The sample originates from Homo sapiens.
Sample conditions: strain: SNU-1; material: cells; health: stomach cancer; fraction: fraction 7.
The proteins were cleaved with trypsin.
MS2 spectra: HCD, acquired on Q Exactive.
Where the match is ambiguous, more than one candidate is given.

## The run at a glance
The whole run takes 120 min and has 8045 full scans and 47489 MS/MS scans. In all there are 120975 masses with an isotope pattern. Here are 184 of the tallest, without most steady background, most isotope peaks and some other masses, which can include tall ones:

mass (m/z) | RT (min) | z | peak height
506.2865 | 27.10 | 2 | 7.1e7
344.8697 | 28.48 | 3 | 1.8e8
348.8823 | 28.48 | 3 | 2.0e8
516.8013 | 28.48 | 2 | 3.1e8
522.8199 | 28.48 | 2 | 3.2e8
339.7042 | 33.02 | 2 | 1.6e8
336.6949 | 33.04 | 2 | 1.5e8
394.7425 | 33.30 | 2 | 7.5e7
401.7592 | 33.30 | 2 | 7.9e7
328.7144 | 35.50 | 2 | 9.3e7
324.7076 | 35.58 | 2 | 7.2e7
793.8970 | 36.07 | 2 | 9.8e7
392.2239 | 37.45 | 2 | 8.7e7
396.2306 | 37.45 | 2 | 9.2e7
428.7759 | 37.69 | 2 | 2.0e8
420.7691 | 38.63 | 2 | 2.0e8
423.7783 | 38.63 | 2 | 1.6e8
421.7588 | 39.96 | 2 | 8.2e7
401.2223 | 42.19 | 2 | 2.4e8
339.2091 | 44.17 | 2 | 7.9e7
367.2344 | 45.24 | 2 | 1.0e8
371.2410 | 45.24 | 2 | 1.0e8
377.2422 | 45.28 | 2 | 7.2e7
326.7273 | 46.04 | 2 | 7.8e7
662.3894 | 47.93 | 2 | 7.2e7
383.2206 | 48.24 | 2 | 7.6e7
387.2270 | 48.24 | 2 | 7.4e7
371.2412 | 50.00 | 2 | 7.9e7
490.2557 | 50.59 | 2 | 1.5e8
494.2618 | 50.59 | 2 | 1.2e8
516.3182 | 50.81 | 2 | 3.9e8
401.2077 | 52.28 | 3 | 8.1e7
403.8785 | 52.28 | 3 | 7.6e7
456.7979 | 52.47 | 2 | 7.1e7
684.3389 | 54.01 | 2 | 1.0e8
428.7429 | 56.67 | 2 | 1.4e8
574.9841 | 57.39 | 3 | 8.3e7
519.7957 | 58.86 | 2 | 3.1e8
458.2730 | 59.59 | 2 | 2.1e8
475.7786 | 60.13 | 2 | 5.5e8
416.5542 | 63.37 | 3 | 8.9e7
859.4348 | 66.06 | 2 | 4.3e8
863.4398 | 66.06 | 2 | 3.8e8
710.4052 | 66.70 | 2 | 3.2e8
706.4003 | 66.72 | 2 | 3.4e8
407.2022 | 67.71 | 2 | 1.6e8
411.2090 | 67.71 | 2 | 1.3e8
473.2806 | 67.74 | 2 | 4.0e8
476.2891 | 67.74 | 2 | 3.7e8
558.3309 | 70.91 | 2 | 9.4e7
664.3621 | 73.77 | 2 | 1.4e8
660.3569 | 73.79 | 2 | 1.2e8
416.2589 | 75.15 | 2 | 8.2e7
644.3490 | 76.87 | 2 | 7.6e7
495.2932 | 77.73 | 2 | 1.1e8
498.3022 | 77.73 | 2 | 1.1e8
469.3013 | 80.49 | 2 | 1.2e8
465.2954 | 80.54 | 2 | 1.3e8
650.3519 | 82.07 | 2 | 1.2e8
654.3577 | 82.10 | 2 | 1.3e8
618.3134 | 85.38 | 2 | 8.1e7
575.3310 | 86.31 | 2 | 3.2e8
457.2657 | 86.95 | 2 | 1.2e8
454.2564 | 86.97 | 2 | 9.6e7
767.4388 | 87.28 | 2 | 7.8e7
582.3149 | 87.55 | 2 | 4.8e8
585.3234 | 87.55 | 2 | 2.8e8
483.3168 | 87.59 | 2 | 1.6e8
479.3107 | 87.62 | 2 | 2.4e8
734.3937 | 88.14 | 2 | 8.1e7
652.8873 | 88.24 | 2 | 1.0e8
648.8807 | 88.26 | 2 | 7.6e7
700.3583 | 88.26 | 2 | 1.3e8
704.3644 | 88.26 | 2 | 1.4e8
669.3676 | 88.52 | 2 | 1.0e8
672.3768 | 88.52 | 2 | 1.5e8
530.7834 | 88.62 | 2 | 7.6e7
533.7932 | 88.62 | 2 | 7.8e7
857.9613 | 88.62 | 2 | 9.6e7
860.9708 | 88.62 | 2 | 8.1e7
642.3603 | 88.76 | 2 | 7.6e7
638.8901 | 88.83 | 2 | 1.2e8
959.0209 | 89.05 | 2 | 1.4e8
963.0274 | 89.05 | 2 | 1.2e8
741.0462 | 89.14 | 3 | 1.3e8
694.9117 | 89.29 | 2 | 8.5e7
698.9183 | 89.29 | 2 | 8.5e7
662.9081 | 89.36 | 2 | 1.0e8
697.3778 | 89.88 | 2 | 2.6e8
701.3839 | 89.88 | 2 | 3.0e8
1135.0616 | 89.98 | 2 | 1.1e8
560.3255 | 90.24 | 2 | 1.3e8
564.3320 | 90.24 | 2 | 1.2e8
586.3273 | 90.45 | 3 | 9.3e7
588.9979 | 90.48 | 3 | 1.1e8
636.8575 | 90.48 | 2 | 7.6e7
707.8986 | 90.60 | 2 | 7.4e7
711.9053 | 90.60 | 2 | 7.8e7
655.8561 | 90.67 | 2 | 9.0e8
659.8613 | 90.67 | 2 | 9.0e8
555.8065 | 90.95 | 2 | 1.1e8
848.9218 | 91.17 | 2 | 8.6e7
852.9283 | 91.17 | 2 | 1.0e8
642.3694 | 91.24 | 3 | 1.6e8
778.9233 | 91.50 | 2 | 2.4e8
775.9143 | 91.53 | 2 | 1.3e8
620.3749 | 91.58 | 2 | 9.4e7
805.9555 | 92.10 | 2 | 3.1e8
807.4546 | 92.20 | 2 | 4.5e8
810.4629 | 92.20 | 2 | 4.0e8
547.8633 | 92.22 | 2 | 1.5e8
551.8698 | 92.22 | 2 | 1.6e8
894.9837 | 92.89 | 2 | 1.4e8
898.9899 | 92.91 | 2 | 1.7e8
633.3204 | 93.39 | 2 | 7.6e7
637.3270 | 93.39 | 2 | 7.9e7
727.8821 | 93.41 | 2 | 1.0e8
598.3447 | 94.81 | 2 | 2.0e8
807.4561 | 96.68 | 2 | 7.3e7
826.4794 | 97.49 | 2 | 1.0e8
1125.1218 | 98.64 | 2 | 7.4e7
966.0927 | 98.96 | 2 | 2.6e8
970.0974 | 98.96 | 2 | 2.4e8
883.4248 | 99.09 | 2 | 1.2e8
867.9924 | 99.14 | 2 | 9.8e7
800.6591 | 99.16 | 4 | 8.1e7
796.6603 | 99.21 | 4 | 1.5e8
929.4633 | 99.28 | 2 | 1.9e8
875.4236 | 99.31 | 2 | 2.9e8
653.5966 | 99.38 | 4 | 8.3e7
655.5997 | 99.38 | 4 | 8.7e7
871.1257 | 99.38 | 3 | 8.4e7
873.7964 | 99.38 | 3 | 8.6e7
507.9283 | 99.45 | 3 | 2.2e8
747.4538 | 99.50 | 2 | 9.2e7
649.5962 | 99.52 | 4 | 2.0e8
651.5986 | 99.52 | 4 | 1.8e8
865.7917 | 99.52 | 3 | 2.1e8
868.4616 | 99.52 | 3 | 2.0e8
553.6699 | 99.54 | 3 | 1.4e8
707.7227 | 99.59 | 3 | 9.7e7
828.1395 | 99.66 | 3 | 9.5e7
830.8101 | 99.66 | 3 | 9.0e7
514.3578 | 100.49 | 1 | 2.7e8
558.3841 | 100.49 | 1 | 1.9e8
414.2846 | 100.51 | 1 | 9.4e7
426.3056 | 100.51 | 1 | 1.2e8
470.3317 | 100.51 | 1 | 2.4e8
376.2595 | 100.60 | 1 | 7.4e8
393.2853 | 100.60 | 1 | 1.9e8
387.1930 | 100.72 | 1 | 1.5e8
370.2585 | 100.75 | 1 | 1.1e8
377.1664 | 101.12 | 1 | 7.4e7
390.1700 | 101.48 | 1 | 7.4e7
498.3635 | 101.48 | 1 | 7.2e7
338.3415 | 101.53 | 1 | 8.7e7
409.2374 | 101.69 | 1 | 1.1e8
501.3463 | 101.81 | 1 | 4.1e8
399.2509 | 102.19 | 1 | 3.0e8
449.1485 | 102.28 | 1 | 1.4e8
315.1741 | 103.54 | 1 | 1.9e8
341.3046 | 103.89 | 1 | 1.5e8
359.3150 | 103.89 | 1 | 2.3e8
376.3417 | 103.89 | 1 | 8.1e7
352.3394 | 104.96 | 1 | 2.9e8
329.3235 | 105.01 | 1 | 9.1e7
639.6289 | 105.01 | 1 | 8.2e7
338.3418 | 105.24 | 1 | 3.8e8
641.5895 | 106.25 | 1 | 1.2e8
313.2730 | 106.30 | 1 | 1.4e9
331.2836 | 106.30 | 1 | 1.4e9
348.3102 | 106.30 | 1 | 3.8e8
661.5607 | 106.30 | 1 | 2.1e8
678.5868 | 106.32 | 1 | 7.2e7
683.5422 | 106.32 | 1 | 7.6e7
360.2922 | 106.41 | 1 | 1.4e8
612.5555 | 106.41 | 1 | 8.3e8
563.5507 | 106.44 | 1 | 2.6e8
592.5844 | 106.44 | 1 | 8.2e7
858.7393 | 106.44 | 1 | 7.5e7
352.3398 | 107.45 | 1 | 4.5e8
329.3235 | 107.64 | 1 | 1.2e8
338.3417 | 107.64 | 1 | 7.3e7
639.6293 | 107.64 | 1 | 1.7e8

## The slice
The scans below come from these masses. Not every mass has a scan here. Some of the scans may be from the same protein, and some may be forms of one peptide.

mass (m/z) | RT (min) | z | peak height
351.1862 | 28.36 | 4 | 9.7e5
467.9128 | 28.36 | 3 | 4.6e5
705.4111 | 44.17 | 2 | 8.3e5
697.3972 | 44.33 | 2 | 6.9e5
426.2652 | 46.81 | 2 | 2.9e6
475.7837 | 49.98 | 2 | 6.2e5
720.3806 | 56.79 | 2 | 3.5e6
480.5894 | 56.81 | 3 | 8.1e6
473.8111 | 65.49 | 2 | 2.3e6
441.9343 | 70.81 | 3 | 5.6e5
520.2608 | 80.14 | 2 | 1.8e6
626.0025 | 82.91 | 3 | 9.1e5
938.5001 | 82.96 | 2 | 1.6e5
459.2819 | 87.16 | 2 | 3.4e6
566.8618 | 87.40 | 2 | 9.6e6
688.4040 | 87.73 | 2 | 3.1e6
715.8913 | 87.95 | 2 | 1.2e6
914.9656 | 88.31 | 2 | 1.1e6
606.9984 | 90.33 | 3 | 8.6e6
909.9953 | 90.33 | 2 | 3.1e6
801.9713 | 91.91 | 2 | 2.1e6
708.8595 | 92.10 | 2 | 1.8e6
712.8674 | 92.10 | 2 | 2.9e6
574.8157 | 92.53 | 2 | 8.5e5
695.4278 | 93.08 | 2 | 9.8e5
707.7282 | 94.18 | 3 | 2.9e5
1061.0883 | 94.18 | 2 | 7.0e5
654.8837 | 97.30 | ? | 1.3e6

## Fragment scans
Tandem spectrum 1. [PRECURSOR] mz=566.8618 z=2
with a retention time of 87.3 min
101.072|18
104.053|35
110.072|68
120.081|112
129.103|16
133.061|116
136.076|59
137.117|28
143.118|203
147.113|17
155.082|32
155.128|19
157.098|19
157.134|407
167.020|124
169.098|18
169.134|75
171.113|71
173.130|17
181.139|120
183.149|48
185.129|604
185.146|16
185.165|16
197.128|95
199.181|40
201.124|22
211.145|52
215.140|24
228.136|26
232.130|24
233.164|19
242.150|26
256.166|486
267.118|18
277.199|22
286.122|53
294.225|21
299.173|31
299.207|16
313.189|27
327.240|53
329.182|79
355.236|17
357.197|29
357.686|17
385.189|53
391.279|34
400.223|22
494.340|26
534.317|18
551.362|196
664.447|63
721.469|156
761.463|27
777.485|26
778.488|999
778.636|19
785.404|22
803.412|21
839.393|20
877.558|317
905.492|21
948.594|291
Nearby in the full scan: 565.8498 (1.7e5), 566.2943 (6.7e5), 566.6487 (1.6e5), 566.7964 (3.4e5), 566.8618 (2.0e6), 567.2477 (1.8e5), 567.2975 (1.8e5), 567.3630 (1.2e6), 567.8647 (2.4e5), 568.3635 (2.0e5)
Explained peaks: int VG-CO 129.103; int AV-CO 143.118; int VG 157.098; a2 157.134; int AV 171.113; int SI-CO 173.130; y1 181.139; b2 185.129; int SI 201.124; int AVG 228.136; b3 256.166; y2-NH3 277.199; y2 294.225; a4 327.240; b4 355.236; y4 494.340; y5 551.362; y6 664.447; y7 721.469; y8-NH3 761.463; y8 778.488; y9 877.558; y10 948.594
Peptide: ALAVGGLGSIIR[Label:13C(6)]
P(correct): 0.99
From: Actin-related protein 2/3 complex subunit 5-like protein (ARPC5L, Q9BPX5)

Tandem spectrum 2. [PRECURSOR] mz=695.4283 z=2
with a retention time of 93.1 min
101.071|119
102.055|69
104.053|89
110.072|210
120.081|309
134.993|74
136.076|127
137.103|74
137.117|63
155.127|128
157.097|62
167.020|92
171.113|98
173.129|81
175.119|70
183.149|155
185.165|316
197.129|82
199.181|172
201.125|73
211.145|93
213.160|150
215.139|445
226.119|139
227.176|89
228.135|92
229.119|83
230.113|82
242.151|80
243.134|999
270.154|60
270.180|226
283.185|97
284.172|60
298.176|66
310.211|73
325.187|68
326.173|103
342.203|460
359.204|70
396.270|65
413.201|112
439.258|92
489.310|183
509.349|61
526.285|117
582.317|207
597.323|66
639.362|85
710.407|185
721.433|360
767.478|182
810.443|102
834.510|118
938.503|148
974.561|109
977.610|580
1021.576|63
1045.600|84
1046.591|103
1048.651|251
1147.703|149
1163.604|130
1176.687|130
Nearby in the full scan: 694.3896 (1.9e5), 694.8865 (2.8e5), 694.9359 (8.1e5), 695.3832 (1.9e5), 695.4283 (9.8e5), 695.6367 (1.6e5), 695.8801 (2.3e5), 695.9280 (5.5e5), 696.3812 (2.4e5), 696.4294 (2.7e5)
Explained peaks: immonium E 102.055; y1-H2O 137.117; y1 155.127; a2 215.139; b2 243.134; int PIS 298.176; b3 342.203; int PISD 413.201; y9++ 489.310; int PISDI 526.285; b7 710.407; y7 767.478; y9 977.610; y10 1048.651
Peptide: LEVAPISDIIAIK[Label:13C(6)15N(2)]
P(correct): 0.99
From: Electron transfer flavoprotein subunit alpha, mitochondrial (ETFA, P13804)

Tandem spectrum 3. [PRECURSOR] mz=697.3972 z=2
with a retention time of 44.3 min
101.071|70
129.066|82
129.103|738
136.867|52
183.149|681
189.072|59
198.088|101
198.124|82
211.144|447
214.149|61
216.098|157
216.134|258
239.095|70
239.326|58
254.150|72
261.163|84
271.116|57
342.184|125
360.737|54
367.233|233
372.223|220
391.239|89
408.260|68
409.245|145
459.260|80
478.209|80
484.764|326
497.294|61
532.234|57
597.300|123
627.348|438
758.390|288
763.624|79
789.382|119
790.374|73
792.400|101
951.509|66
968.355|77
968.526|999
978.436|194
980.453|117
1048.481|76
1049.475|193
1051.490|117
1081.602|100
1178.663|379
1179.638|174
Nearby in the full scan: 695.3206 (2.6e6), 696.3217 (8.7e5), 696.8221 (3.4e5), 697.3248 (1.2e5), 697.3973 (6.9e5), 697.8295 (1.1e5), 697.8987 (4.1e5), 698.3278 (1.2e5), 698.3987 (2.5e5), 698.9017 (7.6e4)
Explained peaks: immonium Q 101.071; y1-H2O 129.103; int PI-CO 183.149; b2-H2O 198.124; int PI 211.144; b2 216.134; int PIM 342.184; y3 372.223; b4-H2O 408.260; b4-NH3 409.245; y4 459.260; y9++ 484.764; y6 627.348; y7 758.390; y9-NH3 951.509; y9 968.526; y10 1081.602; y11 1178.663
Peptide: SKPIPIMPASPQK
P(correct): 0.99
From: Dynamin-1-like protein (DNM1L, O00429)

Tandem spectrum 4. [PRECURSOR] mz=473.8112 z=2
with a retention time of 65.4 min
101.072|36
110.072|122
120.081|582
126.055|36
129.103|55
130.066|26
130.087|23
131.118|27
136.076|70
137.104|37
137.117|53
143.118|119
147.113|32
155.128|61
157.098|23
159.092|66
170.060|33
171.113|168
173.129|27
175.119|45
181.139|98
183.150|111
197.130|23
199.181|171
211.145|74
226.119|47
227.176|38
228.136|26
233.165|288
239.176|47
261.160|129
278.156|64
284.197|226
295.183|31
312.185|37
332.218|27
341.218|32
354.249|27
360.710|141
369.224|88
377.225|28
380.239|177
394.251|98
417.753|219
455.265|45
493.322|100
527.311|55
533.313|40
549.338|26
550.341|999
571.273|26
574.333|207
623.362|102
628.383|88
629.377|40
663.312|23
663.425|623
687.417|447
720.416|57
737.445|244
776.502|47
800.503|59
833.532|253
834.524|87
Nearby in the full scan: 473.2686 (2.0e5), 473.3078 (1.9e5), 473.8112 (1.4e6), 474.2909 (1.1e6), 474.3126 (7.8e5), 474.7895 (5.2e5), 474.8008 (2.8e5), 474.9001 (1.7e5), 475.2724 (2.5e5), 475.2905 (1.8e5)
Explained peaks: int GV-CO 129.103; a2 143.118; int GV 157.098; b2 171.113; y1 181.139; int II-CO 199.181; int II 227.176; y2-NH3 278.156; b3 284.197; y2 295.183; y6++ 332.218; int GIIG 341.218; y3-NH3 377.225; y3 394.251; y4 493.322; y5-NH3 533.313; y5 550.341; y6 663.425; y7 776.502; y8 833.532
Peptide: LGIIGVVNR[Label:13C(6)]
P(correct): 0.99
From: Dynamin-1-like protein (DNM1L, O00429)

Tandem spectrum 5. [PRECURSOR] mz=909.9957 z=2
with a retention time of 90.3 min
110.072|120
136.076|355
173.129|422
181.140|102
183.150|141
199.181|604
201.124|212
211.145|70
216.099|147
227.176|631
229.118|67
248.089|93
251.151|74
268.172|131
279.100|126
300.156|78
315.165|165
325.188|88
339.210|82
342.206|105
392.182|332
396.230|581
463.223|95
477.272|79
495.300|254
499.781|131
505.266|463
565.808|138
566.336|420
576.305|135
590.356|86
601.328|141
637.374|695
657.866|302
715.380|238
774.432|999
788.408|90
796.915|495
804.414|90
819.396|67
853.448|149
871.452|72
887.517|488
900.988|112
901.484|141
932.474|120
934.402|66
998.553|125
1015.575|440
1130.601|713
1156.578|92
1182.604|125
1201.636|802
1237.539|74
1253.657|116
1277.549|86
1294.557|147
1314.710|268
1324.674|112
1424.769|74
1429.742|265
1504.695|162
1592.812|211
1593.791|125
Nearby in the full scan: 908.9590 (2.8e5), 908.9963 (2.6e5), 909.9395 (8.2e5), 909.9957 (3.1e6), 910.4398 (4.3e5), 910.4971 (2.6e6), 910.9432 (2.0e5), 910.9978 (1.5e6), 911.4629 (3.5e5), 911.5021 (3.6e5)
Explained peaks: immonium H 110.072; immonium Y 136.076; y1 181.140; a2 199.181; int DL-CO 201.124; int GAS 216.099; b2 227.176; int DL 229.118; int LH 251.151; y2 268.172; int YD 279.100; int DLA 300.156; int VGAS 315.165; y3 339.210; int LYD 392.182; y4 396.230; a4 477.272; y5 495.300; y10-NH3++ 499.781; b4 505.266; y11++ 565.808; y6 566.336; y12++ 601.328; y7 637.374; y13++ 657.866; y14++ 715.380; y8 774.432; y15++ 796.915; b7 804.414; y16++ 853.448; y9 887.517; p-H2O++ 900.988; p-NH3++ 901.484; b8 932.474; y10-NH3 998.553; y10 1015.575; y11 1130.601; b10 1182.604; y12 1201.636; b11 1253.657; y13 1314.710; y14 1429.742; y15 1592.812
Peptide: LLYDLADQLHAAVGASR[Label:13C(6)]
P(correct): 0.99
From: Electron transfer flavoprotein subunit alpha, mitochondrial (ETFA, P13804)

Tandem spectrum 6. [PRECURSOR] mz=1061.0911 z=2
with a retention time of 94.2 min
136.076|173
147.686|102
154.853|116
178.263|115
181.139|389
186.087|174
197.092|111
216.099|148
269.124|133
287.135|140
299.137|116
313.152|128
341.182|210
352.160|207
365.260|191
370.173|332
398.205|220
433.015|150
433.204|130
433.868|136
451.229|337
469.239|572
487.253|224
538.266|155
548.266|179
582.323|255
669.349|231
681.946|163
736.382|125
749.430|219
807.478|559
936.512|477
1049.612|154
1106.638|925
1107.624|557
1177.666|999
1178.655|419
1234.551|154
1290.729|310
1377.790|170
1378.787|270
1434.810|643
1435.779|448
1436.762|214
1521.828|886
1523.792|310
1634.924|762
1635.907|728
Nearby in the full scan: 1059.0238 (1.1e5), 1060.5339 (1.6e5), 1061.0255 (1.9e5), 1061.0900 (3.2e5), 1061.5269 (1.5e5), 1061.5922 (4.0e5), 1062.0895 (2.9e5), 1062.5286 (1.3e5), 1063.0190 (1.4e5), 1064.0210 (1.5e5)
Explained peaks: y1 181.139; b3 216.099; b4-H2O 269.124; b4 287.135; y3 365.260; b5-H2O 370.173; b6-H2O 469.239; b6 487.253; b7-H2O 582.323; b8-H2O 669.349; y8 807.478; y9 936.512; y10 1049.612; y11 1106.638; y12 1177.666; y13 1290.729; y14 1377.790; y14 13C 1378.787; y15 1434.810; y16 1521.828; y17 1634.924
Peptide: AGSATVLSGSIAGLEGGSQLALR[Label:13C(6)]
P(correct): 0.90
From: Unconventional myosin-XVIIIa (MYO18A, Q92614)

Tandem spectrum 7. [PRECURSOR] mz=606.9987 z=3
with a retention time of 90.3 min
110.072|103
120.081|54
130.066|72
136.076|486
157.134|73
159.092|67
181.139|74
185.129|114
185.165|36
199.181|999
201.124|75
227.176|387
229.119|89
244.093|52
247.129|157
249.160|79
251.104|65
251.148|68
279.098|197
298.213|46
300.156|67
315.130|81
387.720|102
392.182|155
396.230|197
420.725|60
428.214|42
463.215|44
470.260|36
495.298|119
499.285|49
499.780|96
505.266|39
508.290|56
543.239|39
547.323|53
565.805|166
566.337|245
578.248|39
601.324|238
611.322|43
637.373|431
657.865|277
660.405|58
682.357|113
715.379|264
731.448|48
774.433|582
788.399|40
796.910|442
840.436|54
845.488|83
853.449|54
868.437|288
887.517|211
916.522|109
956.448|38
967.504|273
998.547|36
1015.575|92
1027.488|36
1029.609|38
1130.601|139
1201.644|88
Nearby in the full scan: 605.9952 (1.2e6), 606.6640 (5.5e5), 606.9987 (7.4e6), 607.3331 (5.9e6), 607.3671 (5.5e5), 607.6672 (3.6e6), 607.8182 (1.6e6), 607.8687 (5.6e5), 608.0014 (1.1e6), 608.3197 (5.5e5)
The same neutral mass as scan 5, in a different charge state and at about the same time. Shared peaks include scan 5's y11, y11++, y12, y12++, y13++, y14++, y15++ and y16++.
Explained peaks: immonium H 110.072; immonium Y 136.076; int LA-CO 157.134; y1 181.139; int LA 185.129; a2 199.181; int DL-CO 201.124; b2 227.176; int DL 229.119; int DQ 244.093; int YD-CO 251.104; int LH 251.148; int YD 279.098; int DLA 300.156; int ADQ 315.130; y8++ 387.720; int LYD 392.182; y4 396.230; int LADQ 428.214; int YDLA 463.215; y5 495.298; y10-H2O++ 499.285; y10-NH3++ 499.780; b4 505.266; y10++ 508.290; y11++ 565.805; y6 566.337; y12++ 601.324; y7 637.373; y13++ 657.865; y14++ 715.379; y8 774.433; y15-NH3++ 788.399; y15++ 796.910; y16++ 853.449; y9 887.517; y10-NH3 998.547; y10 1015.575; y11 1130.601; y12 1201.644
Peptide: LLYDLADQLHAAVGASR[Label:13C(6)]
P(correct): 0.99
From: Electron transfer flavoprotein subunit alpha, mitochondrial (ETFA, P13804)

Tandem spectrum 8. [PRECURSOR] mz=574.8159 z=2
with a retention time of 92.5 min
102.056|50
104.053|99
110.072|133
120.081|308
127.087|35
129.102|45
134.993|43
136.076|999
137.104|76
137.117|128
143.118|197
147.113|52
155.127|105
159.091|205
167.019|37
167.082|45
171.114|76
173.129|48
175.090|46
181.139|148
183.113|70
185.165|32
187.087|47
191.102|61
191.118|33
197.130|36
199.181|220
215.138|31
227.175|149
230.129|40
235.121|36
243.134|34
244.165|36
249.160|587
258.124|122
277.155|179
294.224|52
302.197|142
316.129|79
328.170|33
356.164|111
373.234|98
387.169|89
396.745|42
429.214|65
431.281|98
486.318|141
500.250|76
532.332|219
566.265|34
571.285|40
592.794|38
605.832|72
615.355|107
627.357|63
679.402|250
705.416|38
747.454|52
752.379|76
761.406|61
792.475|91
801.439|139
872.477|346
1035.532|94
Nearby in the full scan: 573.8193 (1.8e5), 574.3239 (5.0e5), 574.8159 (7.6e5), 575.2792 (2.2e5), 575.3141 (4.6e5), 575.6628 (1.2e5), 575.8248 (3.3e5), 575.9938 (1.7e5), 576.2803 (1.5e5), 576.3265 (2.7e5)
Explained peaks: immonium E 102.056; immonium F 120.081; immonium Y 136.076; y1-H2O 137.117; y1 155.127; immonium W 159.091; int EL-CO 215.138; int AW-CO 230.129; int EL 243.134; a2 249.160; int AW 258.124; b2 277.155; y2 302.197; int WE 316.129; y3 373.234; int AWE 387.169; int WEL 429.214; y4 486.318; int AWEL 500.250; y5 615.355; y6 801.439; y7 872.477; y8 1035.532
Peptide: LYAWELAFK[Label:13C(6)15N(2)]
P(correct): 0.99
From: Multidrug resistance-associated protein 1 (ABCC1, P33527)

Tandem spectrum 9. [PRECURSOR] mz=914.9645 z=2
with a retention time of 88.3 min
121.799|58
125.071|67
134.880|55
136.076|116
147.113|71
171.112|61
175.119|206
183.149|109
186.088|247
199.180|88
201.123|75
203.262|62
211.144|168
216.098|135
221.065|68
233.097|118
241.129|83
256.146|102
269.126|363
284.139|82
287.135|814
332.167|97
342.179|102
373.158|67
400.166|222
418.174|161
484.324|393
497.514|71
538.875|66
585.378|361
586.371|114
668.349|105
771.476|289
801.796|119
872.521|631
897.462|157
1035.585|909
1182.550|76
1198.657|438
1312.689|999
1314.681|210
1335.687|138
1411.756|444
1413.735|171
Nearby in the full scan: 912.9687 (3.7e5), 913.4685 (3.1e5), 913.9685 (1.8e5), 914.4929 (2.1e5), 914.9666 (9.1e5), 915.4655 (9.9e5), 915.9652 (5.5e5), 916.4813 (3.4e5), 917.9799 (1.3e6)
Explained peaks: immonium Y 136.076; y1 175.119; b2 186.088; int VT 201.123; int NT 216.098; int TM 233.097; b3-H2O 269.126; b3 287.135; b4-H2O 400.166; b4 418.174; y4 484.324; y5 585.378; y7 771.476; y8 872.521; y9 1035.585; y10 1198.657; y11 1312.689; y12 1411.756
Peptide: ANTMVNYYTSVTPVLR
P(correct): 0.99
From: Polypyrimidine tract-binding protein 1 (PTBP1, P26599)

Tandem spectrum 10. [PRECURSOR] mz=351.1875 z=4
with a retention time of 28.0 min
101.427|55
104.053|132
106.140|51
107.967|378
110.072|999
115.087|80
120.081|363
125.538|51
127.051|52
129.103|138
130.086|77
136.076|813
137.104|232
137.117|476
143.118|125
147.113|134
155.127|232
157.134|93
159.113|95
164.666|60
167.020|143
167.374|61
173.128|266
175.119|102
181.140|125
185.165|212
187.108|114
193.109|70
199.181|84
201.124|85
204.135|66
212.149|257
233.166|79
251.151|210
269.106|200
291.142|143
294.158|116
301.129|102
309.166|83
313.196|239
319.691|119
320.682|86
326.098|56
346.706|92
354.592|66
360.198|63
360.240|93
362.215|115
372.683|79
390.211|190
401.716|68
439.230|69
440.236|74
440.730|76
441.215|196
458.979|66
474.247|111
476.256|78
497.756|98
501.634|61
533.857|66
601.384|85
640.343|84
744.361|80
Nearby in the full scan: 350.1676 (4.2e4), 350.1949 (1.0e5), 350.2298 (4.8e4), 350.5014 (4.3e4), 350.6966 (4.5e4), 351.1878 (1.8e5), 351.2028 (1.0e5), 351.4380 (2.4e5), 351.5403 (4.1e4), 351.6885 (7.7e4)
Explained peaks: immonium M 104.053; immonium H 110.072; immonium Y 136.076; y1-H2O 137.117; y1 155.127; y2 212.149; b3 309.166; y3 313.196; y6++ 372.683; y7++ 441.215; y4 476.256; y8++ 497.756; y6 744.361
Peptide: K[Label:13C(6)15N(2)]GDVLHMHYTGK[Label:13C(6)15N(2)]
P(correct): 0.99
From: Peptidyl-prolyl cis-trans isomerase FKBP2 (FKBP2, P26885)

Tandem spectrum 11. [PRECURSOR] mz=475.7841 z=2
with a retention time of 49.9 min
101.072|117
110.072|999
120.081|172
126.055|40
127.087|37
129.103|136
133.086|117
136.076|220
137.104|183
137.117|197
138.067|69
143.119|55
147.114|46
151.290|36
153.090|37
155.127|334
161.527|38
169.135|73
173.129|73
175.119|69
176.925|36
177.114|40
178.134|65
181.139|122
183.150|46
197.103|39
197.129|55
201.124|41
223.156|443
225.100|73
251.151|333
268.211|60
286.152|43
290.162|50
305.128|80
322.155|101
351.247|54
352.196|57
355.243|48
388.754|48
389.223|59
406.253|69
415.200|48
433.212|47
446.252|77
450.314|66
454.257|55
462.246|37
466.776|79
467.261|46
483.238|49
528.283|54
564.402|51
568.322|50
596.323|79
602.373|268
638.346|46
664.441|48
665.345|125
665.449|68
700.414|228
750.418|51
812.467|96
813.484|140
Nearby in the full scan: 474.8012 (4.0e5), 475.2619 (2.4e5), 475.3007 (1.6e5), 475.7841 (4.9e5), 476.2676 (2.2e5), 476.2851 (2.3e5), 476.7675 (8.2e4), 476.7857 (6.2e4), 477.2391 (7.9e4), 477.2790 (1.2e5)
Explained peaks: immonium H 110.072; y1-H2O 137.117; y1 155.127; int LS-CO 173.129; int LS 201.124; a2 223.156; b2 251.151; y2 268.211; b3 352.196; y3 355.243; int TMLS 433.212; y4-H2O 450.314; p-H2O++ 466.776; b4 483.238; b5 596.323; b6-H2O 665.345; y6 700.414
Peptide: HITMLSIK[Label:13C(6)15N(2)]
P(correct): 0.99
From: CUB domain-containing protein 1 (CDCP1, Q9H5V8)

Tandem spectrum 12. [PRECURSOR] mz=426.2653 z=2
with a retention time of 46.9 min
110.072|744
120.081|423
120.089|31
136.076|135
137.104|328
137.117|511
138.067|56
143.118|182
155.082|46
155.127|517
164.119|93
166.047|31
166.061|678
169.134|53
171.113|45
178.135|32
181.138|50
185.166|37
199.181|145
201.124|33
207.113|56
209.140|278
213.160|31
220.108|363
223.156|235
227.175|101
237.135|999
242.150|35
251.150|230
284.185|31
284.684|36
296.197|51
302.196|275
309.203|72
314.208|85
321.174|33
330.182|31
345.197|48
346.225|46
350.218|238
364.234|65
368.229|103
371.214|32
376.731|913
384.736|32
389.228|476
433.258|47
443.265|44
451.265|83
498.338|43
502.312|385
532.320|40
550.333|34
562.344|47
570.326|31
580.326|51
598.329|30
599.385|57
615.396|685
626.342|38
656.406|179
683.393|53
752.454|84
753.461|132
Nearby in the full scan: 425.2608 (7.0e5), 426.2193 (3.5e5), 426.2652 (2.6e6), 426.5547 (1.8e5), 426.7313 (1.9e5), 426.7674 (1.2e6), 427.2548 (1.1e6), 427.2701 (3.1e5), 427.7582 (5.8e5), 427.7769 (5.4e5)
Explained peaks: immonium H 110.072; immonium F 120.081; y1-H2O 137.117; y1 155.127; int II-CO 199.181; int IS 201.124; a2 209.140; int HI-CO 223.156; int II 227.175; b2 237.135; int HI 251.150; y2-H2O 284.185; int IIS-H2O 296.197; y2 302.196; int IIS 314.208; b3 350.218; int HII 364.234; y3-H2O 371.214; y6++ 376.731; y3 389.228; int HIIS 451.265; y4 502.312; b5-H2O 532.320; b5 550.333; y5 615.396; y6 752.454
Peptide: VHIISFK[Label:13C(6)15N(2)]
P(correct): 0.99
From: Glycine amidinotransferase, mitochondrial (GATM, P50440)

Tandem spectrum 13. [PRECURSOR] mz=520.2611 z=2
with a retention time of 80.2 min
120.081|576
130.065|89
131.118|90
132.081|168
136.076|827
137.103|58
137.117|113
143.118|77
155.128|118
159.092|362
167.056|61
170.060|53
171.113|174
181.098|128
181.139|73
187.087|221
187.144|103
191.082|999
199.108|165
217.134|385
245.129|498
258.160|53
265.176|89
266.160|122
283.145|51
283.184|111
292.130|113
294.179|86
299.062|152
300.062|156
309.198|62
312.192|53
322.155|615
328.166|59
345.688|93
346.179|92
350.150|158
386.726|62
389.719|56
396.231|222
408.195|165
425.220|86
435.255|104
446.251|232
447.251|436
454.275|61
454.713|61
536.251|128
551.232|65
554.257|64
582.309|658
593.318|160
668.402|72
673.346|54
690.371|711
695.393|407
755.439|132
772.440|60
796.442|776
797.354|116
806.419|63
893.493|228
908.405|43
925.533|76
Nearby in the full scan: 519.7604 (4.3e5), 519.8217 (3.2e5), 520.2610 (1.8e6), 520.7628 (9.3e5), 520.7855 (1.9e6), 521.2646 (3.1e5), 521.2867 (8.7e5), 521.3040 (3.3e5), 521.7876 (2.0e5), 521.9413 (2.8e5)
Explained peaks: immonium F 120.081; immonium Y 136.076; y1-H2O 137.117; y1 155.128; immonium W 159.092; y2-H2O 265.176; y2-NH3 266.160; y2 283.184; a2 322.155; y5++ 345.688; b2 350.150; int PFY 408.195; y3 446.251; int PFYQ 536.251; y4 593.318; y5-NH3 673.346; y5 690.371
Peptide: YWPFYQK[Label:13C(6)15N(2)]
P(correct): 0.99
From: Glycine amidinotransferase, mitochondrial (GATM, P50440)

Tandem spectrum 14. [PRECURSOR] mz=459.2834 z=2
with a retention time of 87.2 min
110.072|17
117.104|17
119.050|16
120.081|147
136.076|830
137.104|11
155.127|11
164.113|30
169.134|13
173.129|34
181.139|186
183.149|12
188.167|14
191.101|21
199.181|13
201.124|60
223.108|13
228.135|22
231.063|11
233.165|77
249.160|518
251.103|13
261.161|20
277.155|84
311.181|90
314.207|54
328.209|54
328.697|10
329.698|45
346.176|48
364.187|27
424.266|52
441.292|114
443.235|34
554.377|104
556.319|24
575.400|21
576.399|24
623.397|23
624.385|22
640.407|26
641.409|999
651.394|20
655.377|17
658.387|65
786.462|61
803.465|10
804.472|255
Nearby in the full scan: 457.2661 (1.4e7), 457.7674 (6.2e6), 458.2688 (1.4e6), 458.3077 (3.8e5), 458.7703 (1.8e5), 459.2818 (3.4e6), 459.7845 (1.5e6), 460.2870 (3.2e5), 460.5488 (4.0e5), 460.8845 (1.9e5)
Explained peaks: immonium F 120.081; immonium Y 136.076; y1-NH3 164.113; int SL-CO 173.129; y1 181.139; int SL 201.124; int YS-CO 223.108; int LF-CO 233.165; a2 249.160; int YS 251.103; int LF 261.161; b2 277.155; y2-NH3 311.181; int SLL 314.207; y2 328.209; b3-H2O 346.176; b3 364.187; y3-NH3 424.266; y3 441.292; y4 554.377; y5-H2O 623.397; y5-NH3 624.385; y5 641.409; y6-H2O 786.462; y6 804.472
Peptide: LYSLLFR[Label:13C(6)]
P(correct): 0.99
From: Cytochrome b-c1 complex subunit 9 (UQCR10, Q9UDW1)

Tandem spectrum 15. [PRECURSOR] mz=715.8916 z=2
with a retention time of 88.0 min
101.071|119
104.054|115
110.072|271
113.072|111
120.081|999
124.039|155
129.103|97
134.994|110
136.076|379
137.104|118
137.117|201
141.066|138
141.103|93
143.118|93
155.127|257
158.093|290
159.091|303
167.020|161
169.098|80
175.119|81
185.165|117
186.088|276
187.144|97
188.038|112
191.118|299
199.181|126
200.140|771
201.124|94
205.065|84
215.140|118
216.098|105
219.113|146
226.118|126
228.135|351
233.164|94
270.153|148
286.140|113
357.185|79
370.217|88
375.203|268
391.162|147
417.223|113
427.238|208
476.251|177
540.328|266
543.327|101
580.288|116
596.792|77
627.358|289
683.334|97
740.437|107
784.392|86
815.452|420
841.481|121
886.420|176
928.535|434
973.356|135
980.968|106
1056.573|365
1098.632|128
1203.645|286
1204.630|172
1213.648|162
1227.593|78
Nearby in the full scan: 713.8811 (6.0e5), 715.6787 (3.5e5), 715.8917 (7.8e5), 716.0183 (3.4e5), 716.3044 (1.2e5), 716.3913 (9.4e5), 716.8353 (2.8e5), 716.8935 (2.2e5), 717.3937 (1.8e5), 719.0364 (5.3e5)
Explained peaks: immonium Q 101.071; immonium F 120.081; y1-H2O 137.117; y1 155.127; a2 200.140; b2 228.135; y3 370.217; b3 375.203; y4 427.238; int LFSQ 476.251; y5 540.328; y6 627.358; y7 740.437; y8 841.481; y10 1056.573; y11 1203.645
Peptide: NLFSQTLSLGSQK[Label:13C(6)15N(2)]
P(correct): 0.99
From: NAD-dependent protein deacetylase sirtuin-2 (SIRT2, Q8IXJ6)

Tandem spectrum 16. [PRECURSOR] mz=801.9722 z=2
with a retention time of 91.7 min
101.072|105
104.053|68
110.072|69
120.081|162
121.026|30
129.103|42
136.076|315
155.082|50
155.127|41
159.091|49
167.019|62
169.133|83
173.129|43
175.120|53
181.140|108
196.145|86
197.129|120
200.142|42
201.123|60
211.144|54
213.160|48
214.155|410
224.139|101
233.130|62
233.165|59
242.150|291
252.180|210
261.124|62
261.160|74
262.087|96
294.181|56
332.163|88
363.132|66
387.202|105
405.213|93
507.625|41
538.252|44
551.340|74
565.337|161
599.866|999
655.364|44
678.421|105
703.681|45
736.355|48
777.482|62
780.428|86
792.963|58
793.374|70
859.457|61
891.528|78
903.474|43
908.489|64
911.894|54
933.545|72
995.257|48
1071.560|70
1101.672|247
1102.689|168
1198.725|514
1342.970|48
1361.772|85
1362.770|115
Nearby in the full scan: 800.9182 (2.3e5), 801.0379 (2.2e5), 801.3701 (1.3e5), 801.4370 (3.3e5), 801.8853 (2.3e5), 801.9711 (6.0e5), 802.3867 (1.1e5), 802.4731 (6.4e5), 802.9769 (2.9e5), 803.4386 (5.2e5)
Explained peaks: a1 101.072; immonium Y 136.076; int SL-CO 173.129; y1 181.140; int SL 201.123; int PI 211.144; int VL 213.160; a2 214.155; b2-H2O 224.139; int YP-CO 233.130; b2 242.150; int YP 261.124; b3-H2O 387.202; b3 405.213; y10++ 551.340; y5 565.337; y11++ 599.866; y6 678.421; y7 777.482; p-H2O++ 792.963; y8 891.528; b8-NH3 908.489; y10 1101.672; y11 1198.725; y12 1361.772; y12 13C 1362.770
Peptide: QIYPPINVLPSLSR[Label:13C(6)]
P(correct): 0.99
From: V-type proton ATPase subunit B, brain isoform (ATP6V1B2, P21281) (or a close relative)

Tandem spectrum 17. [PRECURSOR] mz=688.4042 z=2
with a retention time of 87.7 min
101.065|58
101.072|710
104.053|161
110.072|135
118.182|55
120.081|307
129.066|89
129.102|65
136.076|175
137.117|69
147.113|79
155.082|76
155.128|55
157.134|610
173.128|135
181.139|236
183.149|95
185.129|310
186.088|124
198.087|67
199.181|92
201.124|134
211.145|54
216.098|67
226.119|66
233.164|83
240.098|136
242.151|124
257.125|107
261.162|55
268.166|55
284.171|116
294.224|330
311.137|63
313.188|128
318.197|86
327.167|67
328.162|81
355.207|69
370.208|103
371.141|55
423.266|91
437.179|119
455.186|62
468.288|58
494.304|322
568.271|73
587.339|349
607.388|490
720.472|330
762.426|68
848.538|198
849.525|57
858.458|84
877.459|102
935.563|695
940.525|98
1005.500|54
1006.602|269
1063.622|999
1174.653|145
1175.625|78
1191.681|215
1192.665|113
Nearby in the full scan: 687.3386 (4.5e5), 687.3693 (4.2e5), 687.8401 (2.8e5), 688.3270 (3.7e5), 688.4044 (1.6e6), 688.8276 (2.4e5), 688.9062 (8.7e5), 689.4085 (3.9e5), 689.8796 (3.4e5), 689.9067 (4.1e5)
Explained peaks: immonium Q 101.072; int GA 129.066; a2 157.134; y1 181.139; b2 185.129; int QG 186.088; int SQ-H2O 198.087; int SQ 216.098; int LQ 242.151; int QGA 257.125; y2 294.224; b3 313.188; b4 370.208; y3 423.266; y8++ 468.288; y4 494.304; y11-H2O++ 587.339; y5 607.388; y6 720.472; y7 848.538; y8 935.563; y9 1006.602; y10 1063.622; y11-NH3 1174.653; y11 1191.681
Peptide: ALQGASQIIAEIR[Label:13C(6)]
P(correct): 0.99
From: Dynamin-1-like protein (DNM1L, O00429)

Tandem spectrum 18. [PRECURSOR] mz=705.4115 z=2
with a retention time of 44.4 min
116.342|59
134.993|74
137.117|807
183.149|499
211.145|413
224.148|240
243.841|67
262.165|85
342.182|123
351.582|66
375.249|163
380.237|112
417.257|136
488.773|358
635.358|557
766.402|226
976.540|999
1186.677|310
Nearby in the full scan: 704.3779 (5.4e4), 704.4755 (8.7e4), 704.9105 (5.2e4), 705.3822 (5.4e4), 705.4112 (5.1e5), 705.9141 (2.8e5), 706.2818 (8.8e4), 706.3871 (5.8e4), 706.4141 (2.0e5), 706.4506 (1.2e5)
Explained peaks: y1-H2O 137.117; int PI-CO 183.149; int PI 211.145; b2 224.148; int PIM 342.182; y3 380.237; b4-NH3 417.257; y9++ 488.773; y6 635.358; y7 766.402; y9 976.540; y11 1186.677
Peptide: SK[Label:13C(6)15N(2)]PIPIMPASPQK[Label:13C(6)15N(2)]
P(correct): 0.90
From: Dynamin-1-like protein (DNM1L, O00429)

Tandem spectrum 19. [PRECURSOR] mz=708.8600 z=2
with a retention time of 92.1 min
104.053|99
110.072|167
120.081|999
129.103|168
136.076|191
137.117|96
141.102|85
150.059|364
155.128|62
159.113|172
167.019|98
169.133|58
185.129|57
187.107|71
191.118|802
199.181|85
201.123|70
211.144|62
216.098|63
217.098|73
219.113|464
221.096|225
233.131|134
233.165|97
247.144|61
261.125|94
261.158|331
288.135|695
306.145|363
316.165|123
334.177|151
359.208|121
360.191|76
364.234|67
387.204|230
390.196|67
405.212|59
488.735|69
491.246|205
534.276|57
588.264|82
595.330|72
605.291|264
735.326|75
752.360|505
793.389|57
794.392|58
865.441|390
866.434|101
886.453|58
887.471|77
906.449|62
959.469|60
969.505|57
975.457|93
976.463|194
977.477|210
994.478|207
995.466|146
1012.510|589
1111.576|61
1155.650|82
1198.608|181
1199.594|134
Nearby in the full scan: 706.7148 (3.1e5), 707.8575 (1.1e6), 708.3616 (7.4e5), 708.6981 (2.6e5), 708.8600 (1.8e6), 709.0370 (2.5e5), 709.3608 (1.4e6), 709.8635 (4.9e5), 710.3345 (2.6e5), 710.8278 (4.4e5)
Explained peaks: immonium F 120.081; y1-H2O 129.103; int SV-CO 159.113; int SV 187.107; a2 191.118; int NT 216.098; b2 219.113; int VF 247.144; y2 261.158; b3-H2O 288.135; b3 306.145; int FSV-H2O 316.165; int FSV 334.177; b4-H2O 387.204; y3 390.196; b4 405.212; y4 491.246; b5-H2O 534.276; y5-NH3 588.264; y5 605.291; y6-NH3 735.326; y6 752.360; y7 865.441; y8 1012.510; y9 1111.576; y10 1198.608
Peptide: AFSVFLFNTENK
P(correct): 0.99
From: Isopentenyl-diphosphate Delta-isomerase 1 (IDI1, Q13907)

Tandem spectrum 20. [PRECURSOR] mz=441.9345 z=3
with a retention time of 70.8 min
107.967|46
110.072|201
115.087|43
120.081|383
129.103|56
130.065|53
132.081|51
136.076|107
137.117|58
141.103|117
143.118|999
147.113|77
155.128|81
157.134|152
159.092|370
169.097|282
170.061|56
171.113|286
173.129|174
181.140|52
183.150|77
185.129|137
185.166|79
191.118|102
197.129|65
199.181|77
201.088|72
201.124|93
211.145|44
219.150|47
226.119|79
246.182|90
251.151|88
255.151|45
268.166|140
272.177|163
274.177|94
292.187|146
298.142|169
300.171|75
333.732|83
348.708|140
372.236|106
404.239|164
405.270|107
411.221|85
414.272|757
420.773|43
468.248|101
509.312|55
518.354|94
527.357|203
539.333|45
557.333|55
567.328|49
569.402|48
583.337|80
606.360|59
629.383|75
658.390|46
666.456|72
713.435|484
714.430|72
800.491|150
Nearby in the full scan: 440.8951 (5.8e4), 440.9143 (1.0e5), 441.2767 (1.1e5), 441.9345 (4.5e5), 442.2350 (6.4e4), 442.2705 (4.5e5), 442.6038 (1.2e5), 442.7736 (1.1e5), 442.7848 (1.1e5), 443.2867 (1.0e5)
Explained peaks: immonium H 110.072; y1-H2O 137.117; y1 155.128; a2 183.150; b2 211.145; y2-H2O 274.177; y2 292.187; y6++ 372.236; y11+++ 404.239; y3 405.270; b4 411.221; y4 518.354; y10++ 557.333; y5-NH3 629.383; y7 800.491
Peptide: LPAELGPQLLHK[Label:13C(6)15N(2)]
P(correct): 0.90
From: COMM domain-containing protein 8 (COMMD8, Q9NX08)

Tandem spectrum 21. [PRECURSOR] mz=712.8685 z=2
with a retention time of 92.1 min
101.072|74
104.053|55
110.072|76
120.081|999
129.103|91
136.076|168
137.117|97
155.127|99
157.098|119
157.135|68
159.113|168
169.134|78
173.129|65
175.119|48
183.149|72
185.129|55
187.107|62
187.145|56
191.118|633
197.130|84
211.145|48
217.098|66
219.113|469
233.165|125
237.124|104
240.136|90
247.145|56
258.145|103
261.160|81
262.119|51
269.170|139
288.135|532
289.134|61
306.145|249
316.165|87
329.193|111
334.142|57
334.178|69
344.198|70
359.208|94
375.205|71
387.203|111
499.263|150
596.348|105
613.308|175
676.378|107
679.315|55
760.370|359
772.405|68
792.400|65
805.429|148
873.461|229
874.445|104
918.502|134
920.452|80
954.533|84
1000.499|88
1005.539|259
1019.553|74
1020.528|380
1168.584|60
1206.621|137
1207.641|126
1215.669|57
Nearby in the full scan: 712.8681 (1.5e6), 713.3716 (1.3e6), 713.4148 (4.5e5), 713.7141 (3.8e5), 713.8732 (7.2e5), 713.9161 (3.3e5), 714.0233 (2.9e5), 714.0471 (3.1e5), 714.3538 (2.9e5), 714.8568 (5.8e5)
Against scan 19, this peptide measures about 8.02 Da heavier. Recurring here: scan 19's b2 and b3. Moved by the same mass: scan 19's y2 to 269.170, y4 to 499.263, y5 to 613.308, y6 to 760.370, y7 to 873.461.
Explained peaks: immonium F 120.081; y1-H2O 137.117; y1 155.127; int SV-CO 159.113; int SV 187.107; a2 191.118; b2 219.113; int FL-CO 233.165; int VF 247.145; int FL 261.160; int FN 262.119; y2 269.170; b3-H2O 288.135; b3 306.145; int FSV-H2O 316.165; int FSV 334.178; int LFN 375.205; b4-H2O 387.203; y4 499.263; y5 613.308; y6 760.370; y7 873.461; y8 1020.528; y10 1206.621
Peptide: AFSVFLFNTENK[Label:13C(6)15N(2)]
P(correct): 0.99
From: Isopentenyl-diphosphate Delta-isomerase 1 (IDI1, Q13907)

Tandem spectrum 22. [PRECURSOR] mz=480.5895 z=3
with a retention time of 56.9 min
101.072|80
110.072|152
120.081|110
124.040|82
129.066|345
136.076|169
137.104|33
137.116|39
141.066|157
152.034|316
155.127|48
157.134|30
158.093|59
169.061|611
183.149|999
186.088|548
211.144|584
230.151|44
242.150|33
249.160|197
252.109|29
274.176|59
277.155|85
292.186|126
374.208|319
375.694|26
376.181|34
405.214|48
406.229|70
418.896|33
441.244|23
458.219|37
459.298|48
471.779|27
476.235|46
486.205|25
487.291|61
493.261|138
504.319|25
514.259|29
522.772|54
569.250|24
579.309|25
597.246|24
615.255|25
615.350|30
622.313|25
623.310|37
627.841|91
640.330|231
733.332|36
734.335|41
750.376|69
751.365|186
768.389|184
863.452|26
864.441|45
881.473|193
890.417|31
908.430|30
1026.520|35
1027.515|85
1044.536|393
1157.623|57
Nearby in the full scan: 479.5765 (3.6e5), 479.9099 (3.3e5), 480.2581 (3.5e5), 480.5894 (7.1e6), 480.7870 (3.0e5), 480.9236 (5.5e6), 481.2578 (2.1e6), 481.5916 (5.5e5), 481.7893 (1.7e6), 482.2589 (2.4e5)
Explained peaks: immonium Q 101.072; immonium H 110.072; immonium F 120.081; immonium Y 136.076; y1-H2O 137.116; y1 155.127; a2 158.093; b2-NH3 169.061; int PI-CO 183.149; b2 186.088; int PI 211.144; int IQ 242.150; int IY-CO 249.160; int NH 252.109; y2-H2O 274.176; int IY 277.155; y2 292.186; int PIY 374.208; y6-H2O++ 375.694; y6-NH3++ 376.181; int YIQ 405.214; y3 406.229; y10+++ 418.896; y7++ 441.244; y4-NH3 476.235; int PIYI 487.291; y4 493.261; y8-NH3++ 514.259; y8++ 522.772; y9++ 579.309; int PIYIQ 615.350; y5-H2O 622.313; y10++ 627.841; y5 640.330; y6-H2O 750.376; y6-NH3 751.365; y6 768.389; y7-NH3 864.441; y7 881.473; y8-H2O 1026.520; y8-NH3 1027.515; y8 1044.536; y9 1157.623
Peptide: GQPIYIQFSNHK[Label:13C(6)15N(2)]
P(correct): 0.99
From: Polypyrimidine tract-binding protein 1 (PTBP1, P26599)

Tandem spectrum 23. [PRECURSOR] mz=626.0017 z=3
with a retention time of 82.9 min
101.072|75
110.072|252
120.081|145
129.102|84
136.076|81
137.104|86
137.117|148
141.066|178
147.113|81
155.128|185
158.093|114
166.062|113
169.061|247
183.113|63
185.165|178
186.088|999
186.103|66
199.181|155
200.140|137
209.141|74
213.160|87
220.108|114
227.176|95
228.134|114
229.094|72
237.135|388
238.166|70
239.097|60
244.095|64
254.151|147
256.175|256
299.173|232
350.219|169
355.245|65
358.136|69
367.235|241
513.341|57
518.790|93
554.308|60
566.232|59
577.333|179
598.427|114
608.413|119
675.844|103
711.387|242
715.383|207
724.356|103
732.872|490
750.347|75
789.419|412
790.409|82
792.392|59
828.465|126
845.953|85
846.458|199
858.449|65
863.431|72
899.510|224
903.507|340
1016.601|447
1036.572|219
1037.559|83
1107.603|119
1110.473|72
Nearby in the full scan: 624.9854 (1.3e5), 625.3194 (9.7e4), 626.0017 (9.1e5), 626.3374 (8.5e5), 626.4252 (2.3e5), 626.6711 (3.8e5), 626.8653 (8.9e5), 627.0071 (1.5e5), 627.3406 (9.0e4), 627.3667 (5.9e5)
Explained peaks: immonium Q 101.072; immonium H 110.072; y1-H2O 137.117; y1 155.128; a2 158.093; b2-NH3 169.061; b2 186.088; int LL-CO 199.181; int NL-CO 200.140; int LL 227.176; int NL 228.134; int NN 229.094; y2-H2O 238.166; int NE 244.095; y2 256.175; b3 299.173; y3 355.245; int NNE 358.136; y9++ 518.790; y10++ 554.308; y12++ 675.844; y6 715.383; y13-NH3++ 724.356; y13++ 732.872; y14++ 789.419; y7 828.465; y15++ 845.953; y8 899.510; y9 1036.572; y10 1107.603
Peptide: ANLLNNEAHAITMQVTK[Label:13C(6)15N(2)]
P(correct): 0.99
From: ATP-dependent DNA helicase Q1 (RECQL, P46063)

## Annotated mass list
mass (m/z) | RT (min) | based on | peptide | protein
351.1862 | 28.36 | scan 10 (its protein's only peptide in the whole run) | K[Label:13C(6)15N(2)]GDVLHMHYTGK[Label:13C(6)15N(2)] | FKBP2 (rests on one peptide)
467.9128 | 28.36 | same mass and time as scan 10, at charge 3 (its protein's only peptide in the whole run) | K[Label:13C(6)15N(2)]GDVLHMHYTGK[Label:13C(6)15N(2)] | FKBP2 (rests on one peptide)
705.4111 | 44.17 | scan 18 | SK[Label:13C(6)15N(2)]PIPIMPASPQK[Label:13C(6)15N(2)] | DNM1L
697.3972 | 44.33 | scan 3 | SKPIPIMPASPQK | DNM1L
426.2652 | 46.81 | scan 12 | VHIISFK[Label:13C(6)15N(2)] | GATM
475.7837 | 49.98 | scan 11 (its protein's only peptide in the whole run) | HITMLSIK[Label:13C(6)15N(2)] | CDCP1 (rests on one peptide)
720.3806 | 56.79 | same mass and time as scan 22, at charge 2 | GQPIYIQFSNHK[Label:13C(6)15N(2)] | PTBP1
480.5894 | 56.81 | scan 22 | GQPIYIQFSNHK[Label:13C(6)15N(2)] | PTBP1
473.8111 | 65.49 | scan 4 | LGIIGVVNR[Label:13C(6)] | DNM1L
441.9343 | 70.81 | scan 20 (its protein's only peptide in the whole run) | LPAELGPQLLHK[Label:13C(6)15N(2)] | COMMD8 (rests on one peptide)
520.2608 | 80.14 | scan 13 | YWPFYQK[Label:13C(6)15N(2)] | GATM
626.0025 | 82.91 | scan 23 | ANLLNNEAHAITMQVTK[Label:13C(6)15N(2)] | RECQL
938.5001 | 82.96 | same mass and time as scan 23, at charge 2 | ANLLNNEAHAITMQVTK[Label:13C(6)15N(2)] | RECQL
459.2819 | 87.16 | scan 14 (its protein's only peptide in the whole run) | LYSLLFR[Label:13C(6)] | UQCR10 (rests on one peptide)
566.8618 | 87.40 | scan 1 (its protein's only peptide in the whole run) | ALAVGGLGSIIR[Label:13C(6)] | ARPC5L (rests on one peptide)
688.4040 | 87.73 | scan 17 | ALQGASQIIAEIR[Label:13C(6)] | DNM1L
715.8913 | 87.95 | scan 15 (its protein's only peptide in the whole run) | NLFSQTLSLGSQK[Label:13C(6)15N(2)] | SIRT2 (rests on one peptide)
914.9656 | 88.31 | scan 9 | ANTMVNYYTSVTPVLR | PTBP1
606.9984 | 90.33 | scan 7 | LLYDLADQLHAAVGASR[Label:13C(6)] | ETFA
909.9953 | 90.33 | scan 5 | LLYDLADQLHAAVGASR[Label:13C(6)] | ETFA
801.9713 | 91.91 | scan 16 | QIYPPINVLPSLSR[Label:13C(6)] | ATP6V1B2 (or a close relative)
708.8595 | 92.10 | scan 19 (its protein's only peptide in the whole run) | AFSVFLFNTENK | IDI1 (rests on one peptide)
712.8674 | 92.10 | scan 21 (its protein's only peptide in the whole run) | AFSVFLFNTENK[Label:13C(6)15N(2)] | IDI1 (rests on one peptide)
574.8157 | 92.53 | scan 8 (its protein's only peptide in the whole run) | LYAWELAFK[Label:13C(6)15N(2)] | ABCC1 (rests on one peptide)
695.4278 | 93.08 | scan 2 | LEVAPISDIIAIK[Label:13C(6)15N(2)] | ETFA
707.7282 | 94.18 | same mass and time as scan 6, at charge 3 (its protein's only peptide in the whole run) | AGSATVLSGSIAGLEGGSQLALR[Label:13C(6)] | MYO18A (rests on one peptide)
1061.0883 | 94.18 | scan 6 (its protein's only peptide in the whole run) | AGSATVLSGSIAGLEGGSQLALR[Label:13C(6)] | MYO18A (rests on one peptide)
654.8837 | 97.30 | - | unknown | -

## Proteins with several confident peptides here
- Scans 2, 5 and 7: 2 peptides of Electron transfer flavoprotein subunit alpha, mitochondrial (ETFA, P13804). These scans cover residues 127-139 and 233-249 of its 333 residues.
- Scans 3, 4, 17 and 18: 3 peptides of Dynamin-1-like protein (DNM1L, O00429). These scans cover residues 239-247, 607-619 and 719-731 of its 736 residues.
- Scans 9 and 22: 2 peptides of Polypyrimidine tract-binding protein 1 (PTBP1, P26599). These scans cover residues 107-134 of its 557 residues.
- Scans 12 and 13: 2 peptides of Glycine amidinotransferase, mitochondrial (GATM, P50440). These scans cover residues 103-109 and 291-297 of its 423 residues.